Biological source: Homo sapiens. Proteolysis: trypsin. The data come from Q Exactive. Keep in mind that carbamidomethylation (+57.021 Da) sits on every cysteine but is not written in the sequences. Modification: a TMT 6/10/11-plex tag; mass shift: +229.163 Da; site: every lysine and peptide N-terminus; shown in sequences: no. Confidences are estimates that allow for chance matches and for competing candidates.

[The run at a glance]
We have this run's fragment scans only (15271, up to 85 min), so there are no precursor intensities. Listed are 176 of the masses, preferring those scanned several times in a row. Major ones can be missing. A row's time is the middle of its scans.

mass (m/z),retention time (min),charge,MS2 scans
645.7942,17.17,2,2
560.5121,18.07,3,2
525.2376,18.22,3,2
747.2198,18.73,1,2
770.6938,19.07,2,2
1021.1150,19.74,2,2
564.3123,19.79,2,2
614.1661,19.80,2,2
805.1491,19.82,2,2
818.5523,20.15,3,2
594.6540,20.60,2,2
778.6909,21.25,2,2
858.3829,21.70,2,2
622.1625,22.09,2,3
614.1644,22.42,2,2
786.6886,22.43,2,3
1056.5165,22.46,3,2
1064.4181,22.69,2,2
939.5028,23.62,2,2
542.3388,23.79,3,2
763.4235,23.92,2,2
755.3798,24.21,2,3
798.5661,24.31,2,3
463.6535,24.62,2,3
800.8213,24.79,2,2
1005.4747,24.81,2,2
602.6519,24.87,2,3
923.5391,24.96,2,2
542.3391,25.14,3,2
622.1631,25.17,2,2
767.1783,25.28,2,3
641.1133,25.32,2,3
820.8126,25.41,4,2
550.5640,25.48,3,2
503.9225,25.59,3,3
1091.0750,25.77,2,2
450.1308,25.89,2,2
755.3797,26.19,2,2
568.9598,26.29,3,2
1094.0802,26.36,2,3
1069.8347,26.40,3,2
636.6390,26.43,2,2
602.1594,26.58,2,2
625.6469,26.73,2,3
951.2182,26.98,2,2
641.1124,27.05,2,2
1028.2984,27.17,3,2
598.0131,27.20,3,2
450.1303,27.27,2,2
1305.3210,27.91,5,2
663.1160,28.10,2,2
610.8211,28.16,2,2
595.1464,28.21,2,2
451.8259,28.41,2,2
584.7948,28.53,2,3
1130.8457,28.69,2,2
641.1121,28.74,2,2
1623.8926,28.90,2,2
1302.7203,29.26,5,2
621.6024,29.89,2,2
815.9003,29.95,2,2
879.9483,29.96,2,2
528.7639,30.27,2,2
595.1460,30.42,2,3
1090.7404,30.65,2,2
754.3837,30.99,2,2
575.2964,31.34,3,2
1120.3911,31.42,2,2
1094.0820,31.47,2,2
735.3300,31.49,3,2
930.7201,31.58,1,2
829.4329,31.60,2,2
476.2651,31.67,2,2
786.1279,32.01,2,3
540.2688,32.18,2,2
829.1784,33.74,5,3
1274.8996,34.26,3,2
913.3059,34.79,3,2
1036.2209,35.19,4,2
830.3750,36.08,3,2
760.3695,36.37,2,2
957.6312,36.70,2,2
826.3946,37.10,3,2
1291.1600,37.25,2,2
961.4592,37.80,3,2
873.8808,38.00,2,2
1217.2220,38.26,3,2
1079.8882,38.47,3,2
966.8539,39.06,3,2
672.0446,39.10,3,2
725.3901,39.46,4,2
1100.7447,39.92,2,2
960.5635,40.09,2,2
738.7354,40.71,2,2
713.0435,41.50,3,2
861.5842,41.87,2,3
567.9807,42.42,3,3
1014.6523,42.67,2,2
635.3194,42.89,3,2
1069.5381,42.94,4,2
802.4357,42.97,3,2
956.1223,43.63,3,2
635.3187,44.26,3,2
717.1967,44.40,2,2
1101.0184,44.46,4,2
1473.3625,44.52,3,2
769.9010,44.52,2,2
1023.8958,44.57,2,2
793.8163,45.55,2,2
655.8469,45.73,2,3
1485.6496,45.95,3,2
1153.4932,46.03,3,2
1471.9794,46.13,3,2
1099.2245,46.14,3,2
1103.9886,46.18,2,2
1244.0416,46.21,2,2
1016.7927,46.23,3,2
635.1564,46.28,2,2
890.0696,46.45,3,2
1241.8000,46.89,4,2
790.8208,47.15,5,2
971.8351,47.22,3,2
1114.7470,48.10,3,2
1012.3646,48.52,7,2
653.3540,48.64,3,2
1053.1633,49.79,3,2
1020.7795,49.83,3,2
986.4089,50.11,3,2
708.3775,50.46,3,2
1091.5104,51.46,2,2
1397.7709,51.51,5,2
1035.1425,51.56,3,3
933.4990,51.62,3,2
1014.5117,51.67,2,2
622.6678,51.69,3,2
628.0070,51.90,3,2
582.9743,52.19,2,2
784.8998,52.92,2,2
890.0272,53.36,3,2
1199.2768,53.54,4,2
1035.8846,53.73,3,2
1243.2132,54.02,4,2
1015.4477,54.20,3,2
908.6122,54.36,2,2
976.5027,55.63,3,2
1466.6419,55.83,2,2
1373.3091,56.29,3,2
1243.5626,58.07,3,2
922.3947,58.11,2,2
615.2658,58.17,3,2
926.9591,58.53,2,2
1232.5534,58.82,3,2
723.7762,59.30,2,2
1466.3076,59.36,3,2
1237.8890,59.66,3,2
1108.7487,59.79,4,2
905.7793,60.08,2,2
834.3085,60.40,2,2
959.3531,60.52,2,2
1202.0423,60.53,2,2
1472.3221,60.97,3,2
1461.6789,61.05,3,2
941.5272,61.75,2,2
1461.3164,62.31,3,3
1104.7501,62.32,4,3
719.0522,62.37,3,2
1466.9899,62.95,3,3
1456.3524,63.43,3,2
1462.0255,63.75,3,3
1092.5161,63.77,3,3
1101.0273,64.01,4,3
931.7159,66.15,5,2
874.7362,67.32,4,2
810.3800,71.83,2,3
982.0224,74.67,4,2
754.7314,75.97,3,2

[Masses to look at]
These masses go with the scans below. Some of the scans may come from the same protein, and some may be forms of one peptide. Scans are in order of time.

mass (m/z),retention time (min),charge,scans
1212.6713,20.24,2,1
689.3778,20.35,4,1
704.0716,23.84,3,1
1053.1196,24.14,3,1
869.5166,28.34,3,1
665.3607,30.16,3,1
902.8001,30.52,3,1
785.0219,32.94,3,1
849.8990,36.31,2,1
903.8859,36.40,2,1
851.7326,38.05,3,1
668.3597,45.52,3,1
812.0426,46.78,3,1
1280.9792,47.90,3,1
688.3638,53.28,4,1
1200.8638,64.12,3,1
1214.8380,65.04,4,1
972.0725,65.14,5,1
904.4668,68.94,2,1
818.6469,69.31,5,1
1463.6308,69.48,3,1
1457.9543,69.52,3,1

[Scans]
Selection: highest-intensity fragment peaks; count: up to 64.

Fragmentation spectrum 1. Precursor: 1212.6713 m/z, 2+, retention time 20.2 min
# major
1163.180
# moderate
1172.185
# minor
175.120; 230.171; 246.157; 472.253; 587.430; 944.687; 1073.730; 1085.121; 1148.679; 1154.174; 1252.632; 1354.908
Plausible peptides:
- KKEPAITSQNS(ph)PEAR picked at isotope +1, probability 70%
- KKEPAITS(ph)QNSPEAR picked at isotope +1, probability 20%
- KKEPAIT(ph)SQNSPEAR picked at isotope +1, probability 10%
Protein: Transcription elongation factor A protein 1 (TCEA1, P23193)
Peak assignments for the first candidate:
m/z 1163.180: parent-98^2
m/z 472.253: y4
m/z 246.157: y2
m/z 1073.730: b3
m/z 1252.632: y12-98
m/z 175.120: y1
m/z 230.171: whole tag
m/z 944.687: b2
m/z 587.430: b1
m/z 1354.908: b6

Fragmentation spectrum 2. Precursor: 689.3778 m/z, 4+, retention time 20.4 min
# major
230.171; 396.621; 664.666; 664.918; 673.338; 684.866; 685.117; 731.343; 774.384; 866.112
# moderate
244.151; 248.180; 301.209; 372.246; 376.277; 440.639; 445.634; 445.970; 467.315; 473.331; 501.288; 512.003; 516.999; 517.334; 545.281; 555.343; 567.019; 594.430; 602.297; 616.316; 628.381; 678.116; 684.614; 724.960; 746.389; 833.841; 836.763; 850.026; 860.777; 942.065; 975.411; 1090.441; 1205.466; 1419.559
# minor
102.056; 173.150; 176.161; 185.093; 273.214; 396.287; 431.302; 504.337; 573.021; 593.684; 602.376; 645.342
Plausible peptides:
- AEDGATPS(ph)PSNETPKKK picked at isotope +1, probability 40%
- AEDGATPS(ph)PSN(deam)ETPKKK, probability 20%
- AEDGATPSPSNET(ph)PKKK picked at isotope +1, probability 15%
- AEDGATPSPS(ph)NETPKKK picked at isotope +1, probability 10%
Protein: Myristoylated alanine-rich C-kinase substrate (MARCKS, P29966)
Peak assignments for the first candidate:
m/z 396.621: y4^3
m/z 230.171: whole tag
m/z 684.866: parent-17^4
m/z 685.117: parent-17^4+i
m/z 774.384: b6
m/z 673.338: b5
m/z 850.026: y9-17^2
m/z 594.430: y4^2
m/z 545.281: b3
m/z 602.297: b4
m/z 376.277: y1
m/z 301.209: b1
m/z 746.389: a6
m/z 645.342: a5
m/z 102.056: Imm-E
m/z 273.214: a1

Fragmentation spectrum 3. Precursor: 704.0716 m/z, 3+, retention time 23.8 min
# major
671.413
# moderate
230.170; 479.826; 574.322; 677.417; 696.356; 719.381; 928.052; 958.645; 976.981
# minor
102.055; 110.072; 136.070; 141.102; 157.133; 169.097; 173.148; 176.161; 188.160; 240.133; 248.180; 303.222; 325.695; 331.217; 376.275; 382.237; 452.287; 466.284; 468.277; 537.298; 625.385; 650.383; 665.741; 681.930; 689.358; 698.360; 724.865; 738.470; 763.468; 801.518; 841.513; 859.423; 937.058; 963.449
Plausible peptides:
- THS(ph)LLYQPQKK, probability 99%
Protein: Adhesion G protein-coupled receptor L2 (ADGRL2, O95490)
Peak assignments:
m/z 671.413: parent-98^3
m/z 479.826: y4^2
m/z 230.170: whole tag
m/z 958.645: y4
m/z 625.385: y6^2
m/z 841.513: y10-98^2
m/z 738.470: y8^2
m/z 537.298: b3-98
m/z 331.217: b1
m/z 376.275: y1
m/z 681.930: y7^2
m/z 325.695: b4-98^2
m/z 650.383: b4-98
m/z 763.468: b5-98
m/z 468.277: b2
m/z 110.072: Imm-H
m/z 382.237: b5-98^2
m/z 303.222: a1

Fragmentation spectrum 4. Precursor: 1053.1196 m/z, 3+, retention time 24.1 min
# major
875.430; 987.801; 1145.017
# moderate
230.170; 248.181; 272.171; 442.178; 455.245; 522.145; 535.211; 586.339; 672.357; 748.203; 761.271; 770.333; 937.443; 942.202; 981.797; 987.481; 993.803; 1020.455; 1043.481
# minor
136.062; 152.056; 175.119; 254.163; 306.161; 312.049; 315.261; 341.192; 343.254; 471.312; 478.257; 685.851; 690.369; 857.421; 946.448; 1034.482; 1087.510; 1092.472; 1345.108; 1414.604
Plausible peptides:
- LQDSSDPDTGSEEEGSSRLS(ph)PPHS(ph)PR picked at isotope +1, probability 80%
Protein: Rho guanine nucleotide exchange factor 2 (ARHGEF2, Q92974), if the peptide is right
Peak assignments:
m/z 875.430: b6
m/z 1145.017: b20-98^2
m/z 272.171: y2
m/z 672.357: y6-98
m/z 230.170: whole tag
m/z 586.339: b3
m/z 770.333: y6
m/z 1087.510: b8
m/z 1092.472: y20-98^2
m/z 175.119: y1
m/z 343.254: b1
m/z 857.421: b6-18
m/z 471.312: b2
m/z 341.192: y3-98
m/z 478.257: y4-98
m/z 315.261: a1
m/z 254.163: y2-18

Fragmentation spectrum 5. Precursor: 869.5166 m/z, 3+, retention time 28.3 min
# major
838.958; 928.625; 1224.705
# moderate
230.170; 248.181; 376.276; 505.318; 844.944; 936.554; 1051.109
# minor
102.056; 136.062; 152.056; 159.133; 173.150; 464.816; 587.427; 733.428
Plausible peptides:
- KLLDGPSTEKDLDEK picked at isotope +2, probability 90%
Protein: Transcription elongation factor A protein 1 (TCEA1, P23193)
Peak assignments:
m/z 838.958: y11^2
m/z 928.625: b4
m/z 230.170: whole tag
m/z 505.318: y2
m/z 936.554: b11^2
m/z 376.276: y1
m/z 733.428: y4
m/z 464.816: b4^2
m/z 587.427: b1
m/z 102.056: Imm-E

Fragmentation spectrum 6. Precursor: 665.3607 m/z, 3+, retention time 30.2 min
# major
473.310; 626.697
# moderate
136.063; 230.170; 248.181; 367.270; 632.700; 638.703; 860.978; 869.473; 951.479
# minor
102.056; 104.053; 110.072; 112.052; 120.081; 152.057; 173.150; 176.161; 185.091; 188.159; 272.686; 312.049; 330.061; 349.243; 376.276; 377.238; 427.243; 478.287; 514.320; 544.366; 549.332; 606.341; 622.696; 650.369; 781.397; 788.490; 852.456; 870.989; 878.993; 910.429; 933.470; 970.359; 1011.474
Plausible peptides:
- FTATMST(ph)PDKK, probability 55%
- FTATMS(ph)TPDKK, probability 40%
Protein: Protein lin-9 homolog (LIN9, Q5TKA1)
Peak assignments for the first candidate:
m/z 473.310: y4^2
m/z 632.700: parent-98^3
m/z 367.270: y2^2
m/z 230.170: whole tag
m/z 951.479: b7-98
m/z 376.276: y1
m/z 650.369: b4
m/z 377.238: b1
m/z 478.287: b2
m/z 120.081: Imm-F
m/z 104.053: Imm-M
m/z 349.243: a1

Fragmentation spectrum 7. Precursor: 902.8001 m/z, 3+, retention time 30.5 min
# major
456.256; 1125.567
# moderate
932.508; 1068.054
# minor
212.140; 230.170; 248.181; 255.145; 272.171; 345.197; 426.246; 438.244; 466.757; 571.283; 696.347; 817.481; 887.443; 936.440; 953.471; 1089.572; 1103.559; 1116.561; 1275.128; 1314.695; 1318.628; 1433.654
Plausible peptides:
- DKDDLGPDRFSTLTDDPSPR picked at isotope +1, probability 90%
Protein: GTPase-activating protein and VPS9 domain-containing protein 1 (GAPVD1, Q14C86)
Peak assignments:
m/z 456.256: y4
m/z 1125.567: b16^2
m/z 1068.054: b15^2
m/z 932.508: b4
m/z 887.443: y16^2
m/z 1116.561: b16-18^2
m/z 817.481: b3
m/z 255.145: y2-17
m/z 438.244: y4-18
m/z 936.440: y17-17^2
m/z 571.283: y5
m/z 230.170: whole tag
m/z 1314.695: b8
m/z 696.347: y12^2
m/z 272.171: y2
m/z 345.197: b1
m/z 466.757: b4^2

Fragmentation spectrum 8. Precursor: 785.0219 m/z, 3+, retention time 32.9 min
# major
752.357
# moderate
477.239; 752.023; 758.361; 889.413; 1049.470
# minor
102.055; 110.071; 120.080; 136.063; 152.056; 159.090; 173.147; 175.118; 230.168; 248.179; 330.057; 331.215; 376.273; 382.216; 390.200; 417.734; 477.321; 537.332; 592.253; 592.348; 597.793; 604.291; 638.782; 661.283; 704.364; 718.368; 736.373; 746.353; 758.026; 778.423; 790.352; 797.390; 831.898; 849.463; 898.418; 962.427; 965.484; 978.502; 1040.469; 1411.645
Plausible peptides:
- TFNGSIELCRADS(ph)DSSQR picked at isotope +1, probability 98%
Protein: Rho guanine nucleotide exchange factor 2 (ARHGEF2, Q92974)
Peak assignments:
m/z 752.357: parent-98^3+i
m/z 752.023: parent-98^3
m/z 889.413: b14-98^2
m/z 477.239: y4
m/z 797.390: b12^2
m/z 230.168: whole tag
m/z 175.118: y1
m/z 978.502: b7
m/z 736.373: b5
m/z 831.898: b13-98^2
m/z 1040.469: b17-98^2
m/z 962.427: y17-98^2
m/z 638.782: y11-98^2
m/z 661.283: y6-98
m/z 704.364: b10^2
m/z 390.200: y3
m/z 331.215: b1
m/z 849.463: b6
m/z 718.368: b5-18
m/z 102.055: Imm-E
m/z 120.080: Imm-F

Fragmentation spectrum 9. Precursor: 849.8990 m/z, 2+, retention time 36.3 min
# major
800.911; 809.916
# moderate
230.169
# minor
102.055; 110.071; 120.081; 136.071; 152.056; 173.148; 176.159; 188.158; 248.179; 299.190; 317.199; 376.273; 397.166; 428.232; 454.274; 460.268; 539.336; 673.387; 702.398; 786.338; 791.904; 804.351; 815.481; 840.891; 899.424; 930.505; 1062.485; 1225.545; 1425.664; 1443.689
Plausible peptides:
- S(ph)ENEDIYYK, probability 90%
Protein: Adhesion G protein-coupled receptor L2 (ADGRL2, O95490)
Peak assignments:
m/z 800.911: parent-98^2
m/z 230.169: whole tag
m/z 815.481: y4
m/z 376.273: y1
m/z 702.398: y3
m/z 539.336: y2
m/z 786.338: b5-98
m/z 840.891: parent-18^2
m/z 930.505: y5
m/z 899.424: b6-98
m/z 1062.485: b7-98
m/z 397.166: b1
m/z 428.232: b2-98
m/z 1225.545: b8-98
m/z 102.055: Imm-E

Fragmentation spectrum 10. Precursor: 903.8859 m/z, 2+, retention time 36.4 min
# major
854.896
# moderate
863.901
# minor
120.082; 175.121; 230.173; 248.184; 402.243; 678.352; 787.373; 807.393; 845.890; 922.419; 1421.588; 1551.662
Plausible peptides:
- GSGTAS(ph)DDEFENLR, probability 40%
- GS(ph)GTASDDEFENLR, probability 30%
- GSGT(ph)ASDDEFENLR, probability 20%
Protein: E3 ubiquitin-protein ligase HUWE1 (HUWE1, Q7Z6Z7)
Peak assignments for the first candidate:
m/z 854.896: parent-98^2
m/z 807.393: y6
m/z 922.419: y7
m/z 787.373: b7-98
m/z 678.352: y5
m/z 402.243: y3
m/z 1421.588: b12-98
m/z 120.082: Imm-F

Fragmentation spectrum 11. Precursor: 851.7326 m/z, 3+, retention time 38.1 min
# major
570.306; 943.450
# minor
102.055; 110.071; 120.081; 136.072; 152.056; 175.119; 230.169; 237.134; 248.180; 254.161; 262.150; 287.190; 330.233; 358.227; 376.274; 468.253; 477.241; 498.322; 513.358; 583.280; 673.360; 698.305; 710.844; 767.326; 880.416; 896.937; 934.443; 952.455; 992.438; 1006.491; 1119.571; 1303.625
Plausible peptides:
- GAPDPRVDDDS(ph)LGEFPVTNSR, probability 99%
Protein: Zinc finger protein ubi-d4 (DPF2, Q92785)
Peak assignments:
m/z 943.450: y17-98^2
m/z 570.306: b4
m/z 230.169: whole tag
m/z 992.438: y17^2
m/z 583.280: internal PRVDD
m/z 698.305: internal PRVDDD
m/z 358.227: b2
m/z 673.360: y6
m/z 1303.625: y12-98
m/z 1006.491: y9
m/z 468.253: internal DPRV
m/z 175.119: y1
m/z 1119.571: y10
m/z 102.055: Imm-E
m/z 330.233: a2
m/z 287.190: b1
m/z 120.081: Imm-F
m/z 254.161: internal PR
m/z 477.241: y4
m/z 262.150: y2

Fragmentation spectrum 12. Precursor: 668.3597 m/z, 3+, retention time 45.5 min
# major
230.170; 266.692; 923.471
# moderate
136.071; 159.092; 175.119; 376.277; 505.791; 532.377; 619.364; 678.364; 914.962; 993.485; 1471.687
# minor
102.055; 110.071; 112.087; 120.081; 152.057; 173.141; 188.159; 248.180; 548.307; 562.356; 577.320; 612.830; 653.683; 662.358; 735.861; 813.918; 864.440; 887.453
Plausible peptides:
- FEATWETVYDKR, probability 99%
Protein: Adhesion G protein-coupled receptor L2 (ADGRL2, O95490)
Peak assignments:
m/z 266.692: y2^2
m/z 230.170: whole tag
m/z 505.791: y6^2
m/z 678.364: b4
m/z 159.092: Imm-W
m/z 1471.687: b10
m/z 914.962: b11^2
m/z 993.485: b6
m/z 532.377: y2
m/z 175.119: y1
m/z 864.440: b5
m/z 813.918: y11^2
m/z 577.320: b3
m/z 662.358: parent-18^3
m/z 120.081: Imm-F
m/z 102.055: Imm-E
m/z 112.087: Imm-R-17

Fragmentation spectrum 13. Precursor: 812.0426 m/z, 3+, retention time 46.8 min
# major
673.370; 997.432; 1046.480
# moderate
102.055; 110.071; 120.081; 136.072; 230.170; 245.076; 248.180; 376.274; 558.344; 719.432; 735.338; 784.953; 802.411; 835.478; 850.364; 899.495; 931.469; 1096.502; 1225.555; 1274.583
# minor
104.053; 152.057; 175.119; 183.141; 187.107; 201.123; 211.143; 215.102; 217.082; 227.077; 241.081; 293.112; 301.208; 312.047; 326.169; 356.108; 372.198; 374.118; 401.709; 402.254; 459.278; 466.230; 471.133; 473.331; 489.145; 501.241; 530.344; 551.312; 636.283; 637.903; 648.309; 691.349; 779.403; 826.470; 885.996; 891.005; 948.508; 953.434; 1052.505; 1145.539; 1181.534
Plausible peptides:
- ATGVDEEDVEVFDSFENM(ox)R, probability 90%
Protein: FAST kinase domain-containing protein 5, mitochondrial (FASTKD5, Q7L8L6)
Peak assignments:
m/z 1046.480: b8
m/z 997.432: y8-64
m/z 673.370: b5
m/z 558.344: b4
m/z 802.411: b6
m/z 850.364: y7-64
m/z 230.170: whole tag
m/z 102.055: Imm-E
m/z 735.338: y6-64
m/z 931.469: b7
m/z 120.081: Imm-F
m/z 1096.502: y9-64
m/z 1225.555: y10-64
m/z 1274.583: b10
m/z 1145.539: b9
m/z 356.108: internal DEE-18
m/z 459.278: b3
m/z 372.198: y3-64
m/z 175.119: y1
m/z 374.118: internal DEE
m/z 501.241: y4-64
m/z 489.145: internal DEED
m/z 301.208: b1
m/z 648.309: y5-64
m/z 402.254: b2
m/z 104.053: Imm-M

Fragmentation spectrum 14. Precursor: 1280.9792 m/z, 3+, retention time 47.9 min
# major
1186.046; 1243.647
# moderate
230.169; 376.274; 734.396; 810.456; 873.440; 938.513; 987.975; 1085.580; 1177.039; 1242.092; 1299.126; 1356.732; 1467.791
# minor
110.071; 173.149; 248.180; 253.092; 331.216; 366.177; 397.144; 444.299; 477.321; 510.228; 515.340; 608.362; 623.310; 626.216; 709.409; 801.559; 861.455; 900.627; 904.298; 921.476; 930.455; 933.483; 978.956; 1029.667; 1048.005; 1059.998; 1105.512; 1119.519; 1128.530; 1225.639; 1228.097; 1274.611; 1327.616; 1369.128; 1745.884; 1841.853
Plausible peptides:
- TIKVECYDYDNDGSHDLIGTFQTTMTK picked at isotope +1, probability 99%
Protein: Copine-3 (CPNE3, O75131)
Peak assignments:
m/z 1186.046: b16^2
m/z 1243.647: y9
m/z 1299.126: b18^2
m/z 987.975: b12^2
m/z 1467.791: b8
m/z 734.396: b8^2
m/z 1356.732: y10
m/z 1177.039: b16-18^2
m/z 230.169: whole tag
m/z 873.440: b10^2
m/z 810.456: y5
m/z 938.513: y6
m/z 376.274: y1
m/z 1085.580: y7
m/z 709.409: y4
m/z 1059.998: b14^2
m/z 477.321: y2
m/z 1128.530: b15^2
m/z 1745.884: b10
m/z 608.362: y3
m/z 801.559: b3
m/z 861.455: y13^2
m/z 1029.667: b5
m/z 1225.639: y9-18
m/z 1048.005: y17^2
m/z 1119.519: b15-18^2
m/z 933.483: y15^2
m/z 900.627: b4
m/z 110.071: Imm-H
m/z 331.216: b1
m/z 930.455: b11^2
m/z 253.092: internal HD
m/z 444.299: b2
m/z 397.144: internal DGSH
m/z 515.340: b5^2
m/z 366.177: internal HDL

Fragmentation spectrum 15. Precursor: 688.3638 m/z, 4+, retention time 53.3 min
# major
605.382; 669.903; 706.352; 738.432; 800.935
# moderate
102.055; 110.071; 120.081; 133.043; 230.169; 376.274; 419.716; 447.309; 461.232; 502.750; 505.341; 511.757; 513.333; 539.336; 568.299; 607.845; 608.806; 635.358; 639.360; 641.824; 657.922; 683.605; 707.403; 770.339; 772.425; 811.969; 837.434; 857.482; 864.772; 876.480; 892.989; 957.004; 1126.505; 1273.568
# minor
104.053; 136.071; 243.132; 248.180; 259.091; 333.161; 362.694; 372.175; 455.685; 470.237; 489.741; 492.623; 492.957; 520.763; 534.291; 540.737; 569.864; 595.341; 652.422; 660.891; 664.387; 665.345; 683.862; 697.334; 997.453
Plausible peptides:
- LYEAMCEFHEAEKLYK picked at isotope +2, probability 99%
Protein: RNA polymerase-associated protein CTR9 homolog (CTR9, Q6PD62)
Peak assignments:
m/z 669.903: y7^2
m/z 605.382: y6^2
m/z 738.432: y8^2
m/z 230.169: whole tag
m/z 110.071: Imm-H
m/z 376.274: y1
m/z 837.434: b5
m/z 120.081: Imm-F
m/z 1126.505: b7
m/z 811.969: y9^2
m/z 635.358: b3
m/z 102.055: Imm-E
m/z 539.336: y2
m/z 770.339: b10^2
m/z 505.341: y4^2
m/z 1273.568: b8
m/z 133.043: Imm-C(cam)
m/z 683.605: parent-17^4
m/z 876.480: y10^2
m/z 569.864: y5^2
m/z 492.957: y8^3+i
m/z 104.053: Imm-M
m/z 683.862: parent-17^4+i
m/z 492.623: y8^3
m/z 997.453: b6
m/z 660.891: y7-18^2
m/z 652.422: y3

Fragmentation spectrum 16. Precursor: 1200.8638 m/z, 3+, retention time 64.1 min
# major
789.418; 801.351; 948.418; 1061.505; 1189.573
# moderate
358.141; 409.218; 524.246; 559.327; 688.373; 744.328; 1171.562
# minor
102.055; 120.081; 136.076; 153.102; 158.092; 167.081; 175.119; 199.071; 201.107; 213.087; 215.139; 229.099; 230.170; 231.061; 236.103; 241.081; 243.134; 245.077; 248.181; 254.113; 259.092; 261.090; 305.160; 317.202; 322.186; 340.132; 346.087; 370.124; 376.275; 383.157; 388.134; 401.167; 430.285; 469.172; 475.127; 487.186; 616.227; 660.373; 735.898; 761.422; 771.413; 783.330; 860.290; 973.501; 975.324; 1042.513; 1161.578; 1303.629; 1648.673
Plausible peptides:
- SIEETPSSEPM(ox)EEEEDDDLELFGGYDSFR picked at isotope +3, probability 99%
Protein: Lethal(3)malignant brain tumor-like protein 2 (L3MBTL2, Q969R5)
Peak assignments:
m/z 1189.573: b9
m/z 801.351: y7
m/z 789.418: b5
m/z 948.418: y8
m/z 1061.505: y9
m/z 688.373: b4
m/z 409.218: y3
m/z 524.246: y4
m/z 1171.562: b9-18
m/z 744.328: y6
m/z 559.327: b3
m/z 175.119: y1
m/z 761.422: a5
m/z 973.501: b7
m/z 1161.578: a9
m/z 430.285: b2
m/z 1303.629: y11
m/z 230.170: whole tag
m/z 771.413: b5-18
m/z 241.081: internal EE-18
m/z 259.092: internal EE
m/z 317.202: b1
m/z 322.186: y2
m/z 243.134: internal IE
m/z 120.081: Imm-F
m/z 660.373: a4
m/z 346.087: internal DDD
m/z 370.124: internal EEE-18
m/z 136.076: Imm-Y
m/z 102.055: Imm-E
m/z 388.134: internal EEE
m/z 475.127: internal EDDD
m/z 305.160: y2-17
m/z 401.167: internal PSSE
m/z 215.139: internal IE-28
m/z 254.113: y4-17^2
m/z 158.092: y1-17
m/z 231.061: internal DD
m/z 245.077: internal ED

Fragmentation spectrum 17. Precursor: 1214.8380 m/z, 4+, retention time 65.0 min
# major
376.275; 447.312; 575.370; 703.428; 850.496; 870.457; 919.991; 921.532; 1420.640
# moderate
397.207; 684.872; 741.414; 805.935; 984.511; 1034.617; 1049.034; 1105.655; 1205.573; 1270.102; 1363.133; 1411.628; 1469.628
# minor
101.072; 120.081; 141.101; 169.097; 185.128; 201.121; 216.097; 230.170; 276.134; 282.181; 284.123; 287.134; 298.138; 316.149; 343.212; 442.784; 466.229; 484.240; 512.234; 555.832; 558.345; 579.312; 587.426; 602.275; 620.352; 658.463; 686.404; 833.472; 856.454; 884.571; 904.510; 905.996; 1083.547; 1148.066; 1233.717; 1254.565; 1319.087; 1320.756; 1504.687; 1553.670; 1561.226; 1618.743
Plausible peptides:
- KAPEPEEEIEEVEES(ph)EDEGEDPALDSLSQAIAFQQAK picked at isotope +2, probability 99%
Protein: Zinc finger CCHC-type and RNA-binding motif-containing protein 1 (ZCRB1, Q8TBF4)
Peak assignments:
m/z 921.532: y6
m/z 870.457: b11^2
m/z 850.496: y5
m/z 447.312: y2
m/z 919.991: b12^2
m/z 376.275: y1
m/z 575.370: y3
m/z 1420.640: b21-98^2
m/z 703.428: y4
m/z 984.511: b13^2
m/z 805.935: b10^2
m/z 1034.617: y7
m/z 684.872: b8^2
m/z 1469.628: b21^2
m/z 741.414: b9^2
m/z 1105.655: y8
m/z 1049.034: b14^2
m/z 1363.133: b20-98^2
m/z 397.207: internal DPAL
m/z 1205.573: b17-98^2
m/z 1270.102: b18-98^2
m/z 1148.066: b16-98^2
m/z 442.784: b4^2
m/z 686.404: y4-17
m/z 230.170: whole tag
m/z 1083.547: b15-98^2
m/z 1504.687: b23-98^2
m/z 1254.565: b17^2
m/z 620.352: b7^2
m/z 658.463: b2
m/z 287.134: internal SQA
m/z 1553.670: b23^2
m/z 587.426: b1
m/z 216.097: internal SQ
m/z 1319.087: b18^2
m/z 558.345: y3-17
m/z 169.097: internal AP
m/z 1618.743: b25-98^2
m/z 120.081: Imm-F
m/z 555.832: b6^2
m/z 904.510: y6-17
m/z 1233.717: y9
m/z 284.123: internal DPA
m/z 1561.226: b24-98^2
m/z 276.134: internal FQ
m/z 298.138: internal APE
m/z 484.240: internal PALDS
m/z 101.072: Imm-Q
m/z 201.121: internal SL
m/z 833.472: y5-17
m/z 316.149: internal LDS
m/z 185.128: internal AL
m/z 282.181: internal PAL
m/z 141.101: internal AP-28

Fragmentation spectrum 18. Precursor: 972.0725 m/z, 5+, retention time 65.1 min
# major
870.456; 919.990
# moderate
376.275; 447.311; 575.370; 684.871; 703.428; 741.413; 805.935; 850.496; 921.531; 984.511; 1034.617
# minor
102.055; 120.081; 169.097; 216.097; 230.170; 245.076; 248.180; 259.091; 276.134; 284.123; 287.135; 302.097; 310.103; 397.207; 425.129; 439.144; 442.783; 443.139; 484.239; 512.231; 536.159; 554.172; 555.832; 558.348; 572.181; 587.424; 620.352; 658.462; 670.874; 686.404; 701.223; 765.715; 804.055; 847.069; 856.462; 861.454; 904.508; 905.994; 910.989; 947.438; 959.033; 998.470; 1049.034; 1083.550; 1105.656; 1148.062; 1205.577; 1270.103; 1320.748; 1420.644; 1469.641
Plausible peptides:
- KAPEPEEEIEEVEES(ph)EDEGEDPALDSLSQAIAFQQAK picked at isotope +2, probability 99%
Protein: Zinc finger CCHC-type and RNA-binding motif-containing protein 1 (ZCRB1, Q8TBF4)
Peak assignments:
m/z 870.456: b11^2
m/z 919.990: b12^2
m/z 984.511: b13^2
m/z 805.935: b10^2
m/z 741.413: b9^2
m/z 921.531: y6
m/z 684.871: b8^2
m/z 850.496: y5
m/z 575.370: y3
m/z 447.311: y2
m/z 376.275: y1
m/z 703.428: y4
m/z 1034.617: y7
m/z 1420.644: b21-98^2
m/z 1049.034: b14^2
m/z 397.207: internal DPAL
m/z 1105.656: y8
m/z 1320.748: y10
m/z 620.352: b7^2
m/z 1148.062: b16-98^2
m/z 1205.577: b17-98^2
m/z 959.033: y16^2
m/z 1083.550: b15-98^2
m/z 442.783: b4^2
m/z 120.081: Imm-F
m/z 910.989: b12-18^2
m/z 102.055: Imm-E
m/z 1270.103: b18-98^2
m/z 230.170: whole tag
m/z 555.832: b6^2
m/z 259.091: internal EE
m/z 686.404: y4-17
m/z 1469.641: b21^2
m/z 169.097: internal AP
m/z 861.454: b11-18^2
m/z 245.076: internal ED
m/z 284.123: internal DPA
m/z 904.508: y6-17
m/z 587.424: b1
m/z 302.097: internal DEG
m/z 287.135: internal SQA
m/z 558.348: y3-17
m/z 276.134: internal FQ
m/z 216.097: internal SQ
m/z 484.239: internal PALDS
m/z 658.462: b2

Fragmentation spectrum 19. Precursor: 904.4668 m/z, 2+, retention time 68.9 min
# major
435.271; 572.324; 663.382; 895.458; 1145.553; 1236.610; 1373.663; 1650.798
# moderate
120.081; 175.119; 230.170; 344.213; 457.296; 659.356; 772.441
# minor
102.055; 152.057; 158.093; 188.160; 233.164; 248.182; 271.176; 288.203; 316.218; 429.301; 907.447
Plausible peptides:
- NLDSLEEDLDFLR, probability 99%
Protein: Prefoldin subunit 3 (VBP1, P61758)
Peak assignments:
m/z 435.271: y3
m/z 572.324: b3
m/z 663.382: y5
m/z 1236.610: y10
m/z 1145.553: b8
m/z 1373.663: b10
m/z 895.458: parent-18^2
m/z 175.119: y1
m/z 344.213: b1
m/z 230.170: whole tag
m/z 772.441: b5
m/z 659.356: b4
m/z 120.081: Imm-F
m/z 457.296: b2
m/z 907.447: y7
m/z 429.301: a2
m/z 271.176: y2-17
m/z 316.218: a1
m/z 288.203: y2
m/z 158.093: y1-17
m/z 102.055: Imm-E

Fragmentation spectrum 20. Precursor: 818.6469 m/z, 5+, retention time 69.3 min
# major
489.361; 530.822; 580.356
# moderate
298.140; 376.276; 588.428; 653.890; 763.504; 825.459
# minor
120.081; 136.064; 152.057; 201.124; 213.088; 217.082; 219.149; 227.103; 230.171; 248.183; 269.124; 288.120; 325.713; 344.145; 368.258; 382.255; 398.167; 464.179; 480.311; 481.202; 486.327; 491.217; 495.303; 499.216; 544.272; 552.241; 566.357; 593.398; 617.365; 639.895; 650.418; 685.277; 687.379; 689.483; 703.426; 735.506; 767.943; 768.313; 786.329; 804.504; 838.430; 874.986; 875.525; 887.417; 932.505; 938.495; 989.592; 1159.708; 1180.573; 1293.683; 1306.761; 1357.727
Plausible peptides:
- LHLGIPEAVFVEDVDSFMKQPGNETADTVLK picked at isotope +2, probability 95%
Protein: Prefoldin subunit 3 (VBP1, P61758)
Peak assignments:
m/z 489.361: y2
m/z 530.822: b8^2
m/z 580.356: b9^2
m/z 763.504: b5
m/z 376.276: y1
m/z 825.459: b13^2
m/z 653.890: b10^2
m/z 298.140: internal PEA
m/z 588.428: y3
m/z 650.418: b4
m/z 120.081: Imm-F
m/z 230.171: whole tag
m/z 1357.727: b20^2
m/z 804.504: y5
m/z 495.303: b7^2
m/z 382.255: b5^2
m/z 1159.708: b9
m/z 703.426: b11^2
m/z 932.505: b15^2
m/z 325.713: b4^2
m/z 689.483: y4
m/z 735.506: a5
m/z 398.167: internal PGNE
m/z 480.311: b2
m/z 767.943: b12^2
m/z 227.103: internal PE
m/z 269.124: internal PGN
m/z 593.398: b3
m/z 1306.761: b10
m/z 486.327: internal KQ
m/z 617.365: internal MKQ
m/z 874.986: b14^2
m/z 491.217: internal FVED
m/z 344.145: internal VED
m/z 687.379: y11^2
m/z 499.216: internal PGNET
m/z 989.592: b7
m/z 217.082: internal DT
m/z 201.124: internal TV
m/z 288.120: internal TAD

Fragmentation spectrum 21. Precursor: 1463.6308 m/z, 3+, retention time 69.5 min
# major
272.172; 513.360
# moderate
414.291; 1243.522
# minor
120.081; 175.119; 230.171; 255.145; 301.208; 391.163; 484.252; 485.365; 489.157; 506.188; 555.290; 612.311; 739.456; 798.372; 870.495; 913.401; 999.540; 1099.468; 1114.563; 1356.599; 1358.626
Plausible peptides:
- ALVPEM(ox)EDEDEEDDSEDAINEFDFLGSGEDGEGAPDPR picked at isotope +3, probability 80%
- ALVPEM(ox)EDEDEEDDSEDAIN(deam)EFDFLGSGEDGEGAPDPR picked at isotope +2, probability 10%
Protein: Striatin-4 (STRN4, Q9NRL3)
Peak assignments for the first candidate:
m/z 272.172: y2
m/z 513.360: b3
m/z 414.291: b2
m/z 1243.522: y13
m/z 484.252: y4
m/z 612.311: y6
m/z 175.119: y1
m/z 798.372: y8
m/z 739.456: b5
m/z 1099.468: y11
m/z 1356.599: y14
m/z 301.208: b1
m/z 485.365: a3
m/z 913.401: y9
m/z 120.081: Imm-F
m/z 506.188: internal NEFD
m/z 255.145: y2-17
m/z 555.290: y5
m/z 230.171: whole tag
m/z 391.163: internal NEF

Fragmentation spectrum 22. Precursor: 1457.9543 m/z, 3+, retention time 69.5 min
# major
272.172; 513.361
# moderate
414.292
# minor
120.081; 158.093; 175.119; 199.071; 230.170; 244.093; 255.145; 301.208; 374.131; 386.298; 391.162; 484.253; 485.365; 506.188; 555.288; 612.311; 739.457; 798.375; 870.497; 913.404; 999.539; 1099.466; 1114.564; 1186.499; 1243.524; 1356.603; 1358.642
Plausible peptides:
- ALVPEMEDEDEEDDSEDAINEFDFLGSGEDGEGAPDPR picked at isotope +2, probability 85%
- ALVPEMEDEDEEDDSEDAIN(deam)EFDFLGSGEDGEGAPDPR picked at isotope +1, probability 10%
Protein: Striatin-4 (STRN4, Q9NRL3)
Peak assignments for the first candidate:
m/z 272.172: y2
m/z 513.361: b3
m/z 414.292: b2
m/z 1243.524: y13
m/z 175.119: y1
m/z 484.253: y4
m/z 612.311: y6
m/z 739.457: b5
m/z 798.375: y8
m/z 244.093: internal NE
m/z 301.208: b1
m/z 999.539: b7
m/z 1099.466: y11
m/z 1358.642: b10
m/z 870.497: b6
m/z 485.365: a3
m/z 1114.564: b8
m/z 120.081: Imm-F
m/z 255.145: y2-17
m/z 1356.603: y14
m/z 913.404: y9
m/z 1186.499: y12
m/z 506.188: internal NEFD
m/z 555.288: y5
m/z 230.170: whole tag
m/z 391.162: internal NEF
m/z 386.298: a2
m/z 158.093: y1-17

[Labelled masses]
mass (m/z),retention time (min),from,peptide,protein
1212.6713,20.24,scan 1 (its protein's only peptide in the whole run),KKEPAITSQNS(ph)PEAR picked at isotope +1 (site uncertain),TCEA1 (rests on one peptide)
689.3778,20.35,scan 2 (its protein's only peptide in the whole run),AEDGATPS(ph)PSNETPKKK picked at isotope +1 (modification uncertain),MARCKS (rests on one peptide)
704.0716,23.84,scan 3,THS(ph)LLYQPQKK,ADGRL2
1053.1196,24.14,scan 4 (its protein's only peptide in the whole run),LQDSSDPDTGSEEEGSSRLS(ph)PPHS(ph)PR picked at isotope +1 (uncertain),"ARHGEF2, if the peptide is right (rests on one peptide)"
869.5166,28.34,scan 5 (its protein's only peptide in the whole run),KLLDGPSTEKDLDEK picked at isotope +2,TCEA1 (rests on one peptide)
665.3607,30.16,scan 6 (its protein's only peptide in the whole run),FTATMST(ph)PDKK (site uncertain),LIN9 (rests on one peptide)
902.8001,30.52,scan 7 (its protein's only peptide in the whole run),DKDDLGPDRFSTLTDDPSPR picked at isotope +1,GAPVD1 (rests on one peptide)
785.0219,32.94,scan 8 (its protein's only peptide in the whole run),TFNGSIELCRADS(ph)DSSQR picked at isotope +1,ARHGEF2 (rests on one peptide)
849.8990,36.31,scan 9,S(ph)ENEDIYYK,ADGRL2
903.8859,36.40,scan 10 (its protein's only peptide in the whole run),GSGTAS(ph)DDEFENLR (site uncertain),HUWE1 (rests on one peptide)
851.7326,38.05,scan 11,GAPDPRVDDDS(ph)LGEFPVTNSR,DPF2
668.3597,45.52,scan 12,FEATWETVYDKR,ADGRL2
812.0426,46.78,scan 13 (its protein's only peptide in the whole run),ATGVDEEDVEVFDSFENM(ox)R,FASTKD5 (rests on one peptide)
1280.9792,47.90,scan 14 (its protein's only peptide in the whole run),TIKVECYDYDNDGSHDLIGTFQTTMTK picked at isotope +1,CPNE3 (rests on one peptide)
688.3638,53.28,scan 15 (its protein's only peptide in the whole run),LYEAMCEFHEAEKLYK picked at isotope +2,CTR9 (rests on one peptide)
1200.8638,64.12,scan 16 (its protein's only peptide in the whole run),SIEETPSSEPM(ox)EEEEDDDLELFGGYDSFR picked at isotope +3,L3MBTL2 (rests on one peptide)
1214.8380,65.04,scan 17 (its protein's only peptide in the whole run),KAPEPEEEIEEVEES(ph)EDEGEDPALDSLSQAIAFQQAK picked at isotope +2,ZCRB1 (rests on one peptide)
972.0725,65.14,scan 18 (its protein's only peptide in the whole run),KAPEPEEEIEEVEES(ph)EDEGEDPALDSLSQAIAFQQAK picked at isotope +2,ZCRB1 (rests on one peptide)
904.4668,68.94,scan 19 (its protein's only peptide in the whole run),NLDSLEEDLDFLR,VBP1 (rests on one peptide)
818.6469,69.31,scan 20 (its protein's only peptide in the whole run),LHLGIPEAVFVEDVDSFMKQPGNETADTVLK picked at isotope +2,VBP1 (rests on one peptide)
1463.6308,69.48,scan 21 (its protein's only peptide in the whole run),ALVPEM(ox)EDEDEEDDSEDAINEFDFLGSGEDGEGAPDPR picked at isotope +3 (uncertain),STRN4 (rests on one peptide)
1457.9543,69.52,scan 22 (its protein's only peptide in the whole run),ALVPEMEDEDEEDDSEDAINEFDFLGSGEDGEGAPDPR picked at isotope +2,STRN4 (rests on one peptide)

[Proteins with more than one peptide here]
- Scans 1 and 5: 2 peptides of Transcription elongation factor A protein 1 (TCEA1, P23193). These scans cover residues 75-104 of its 301 residues.
- Scans 3, 9 and 12: 3 peptides of Adhesion G protein-coupled receptor L2 (ADGRL2, O95490). These scans cover residues 298-309, 1332-1342 and 1400-1408 of its 1459 residues.
- Scans 19 and 20: 2 peptides of Prefoldin subunit 3 (VBP1, P61758). These scans cover residues 21-51 and 154-166 of its 197 residues.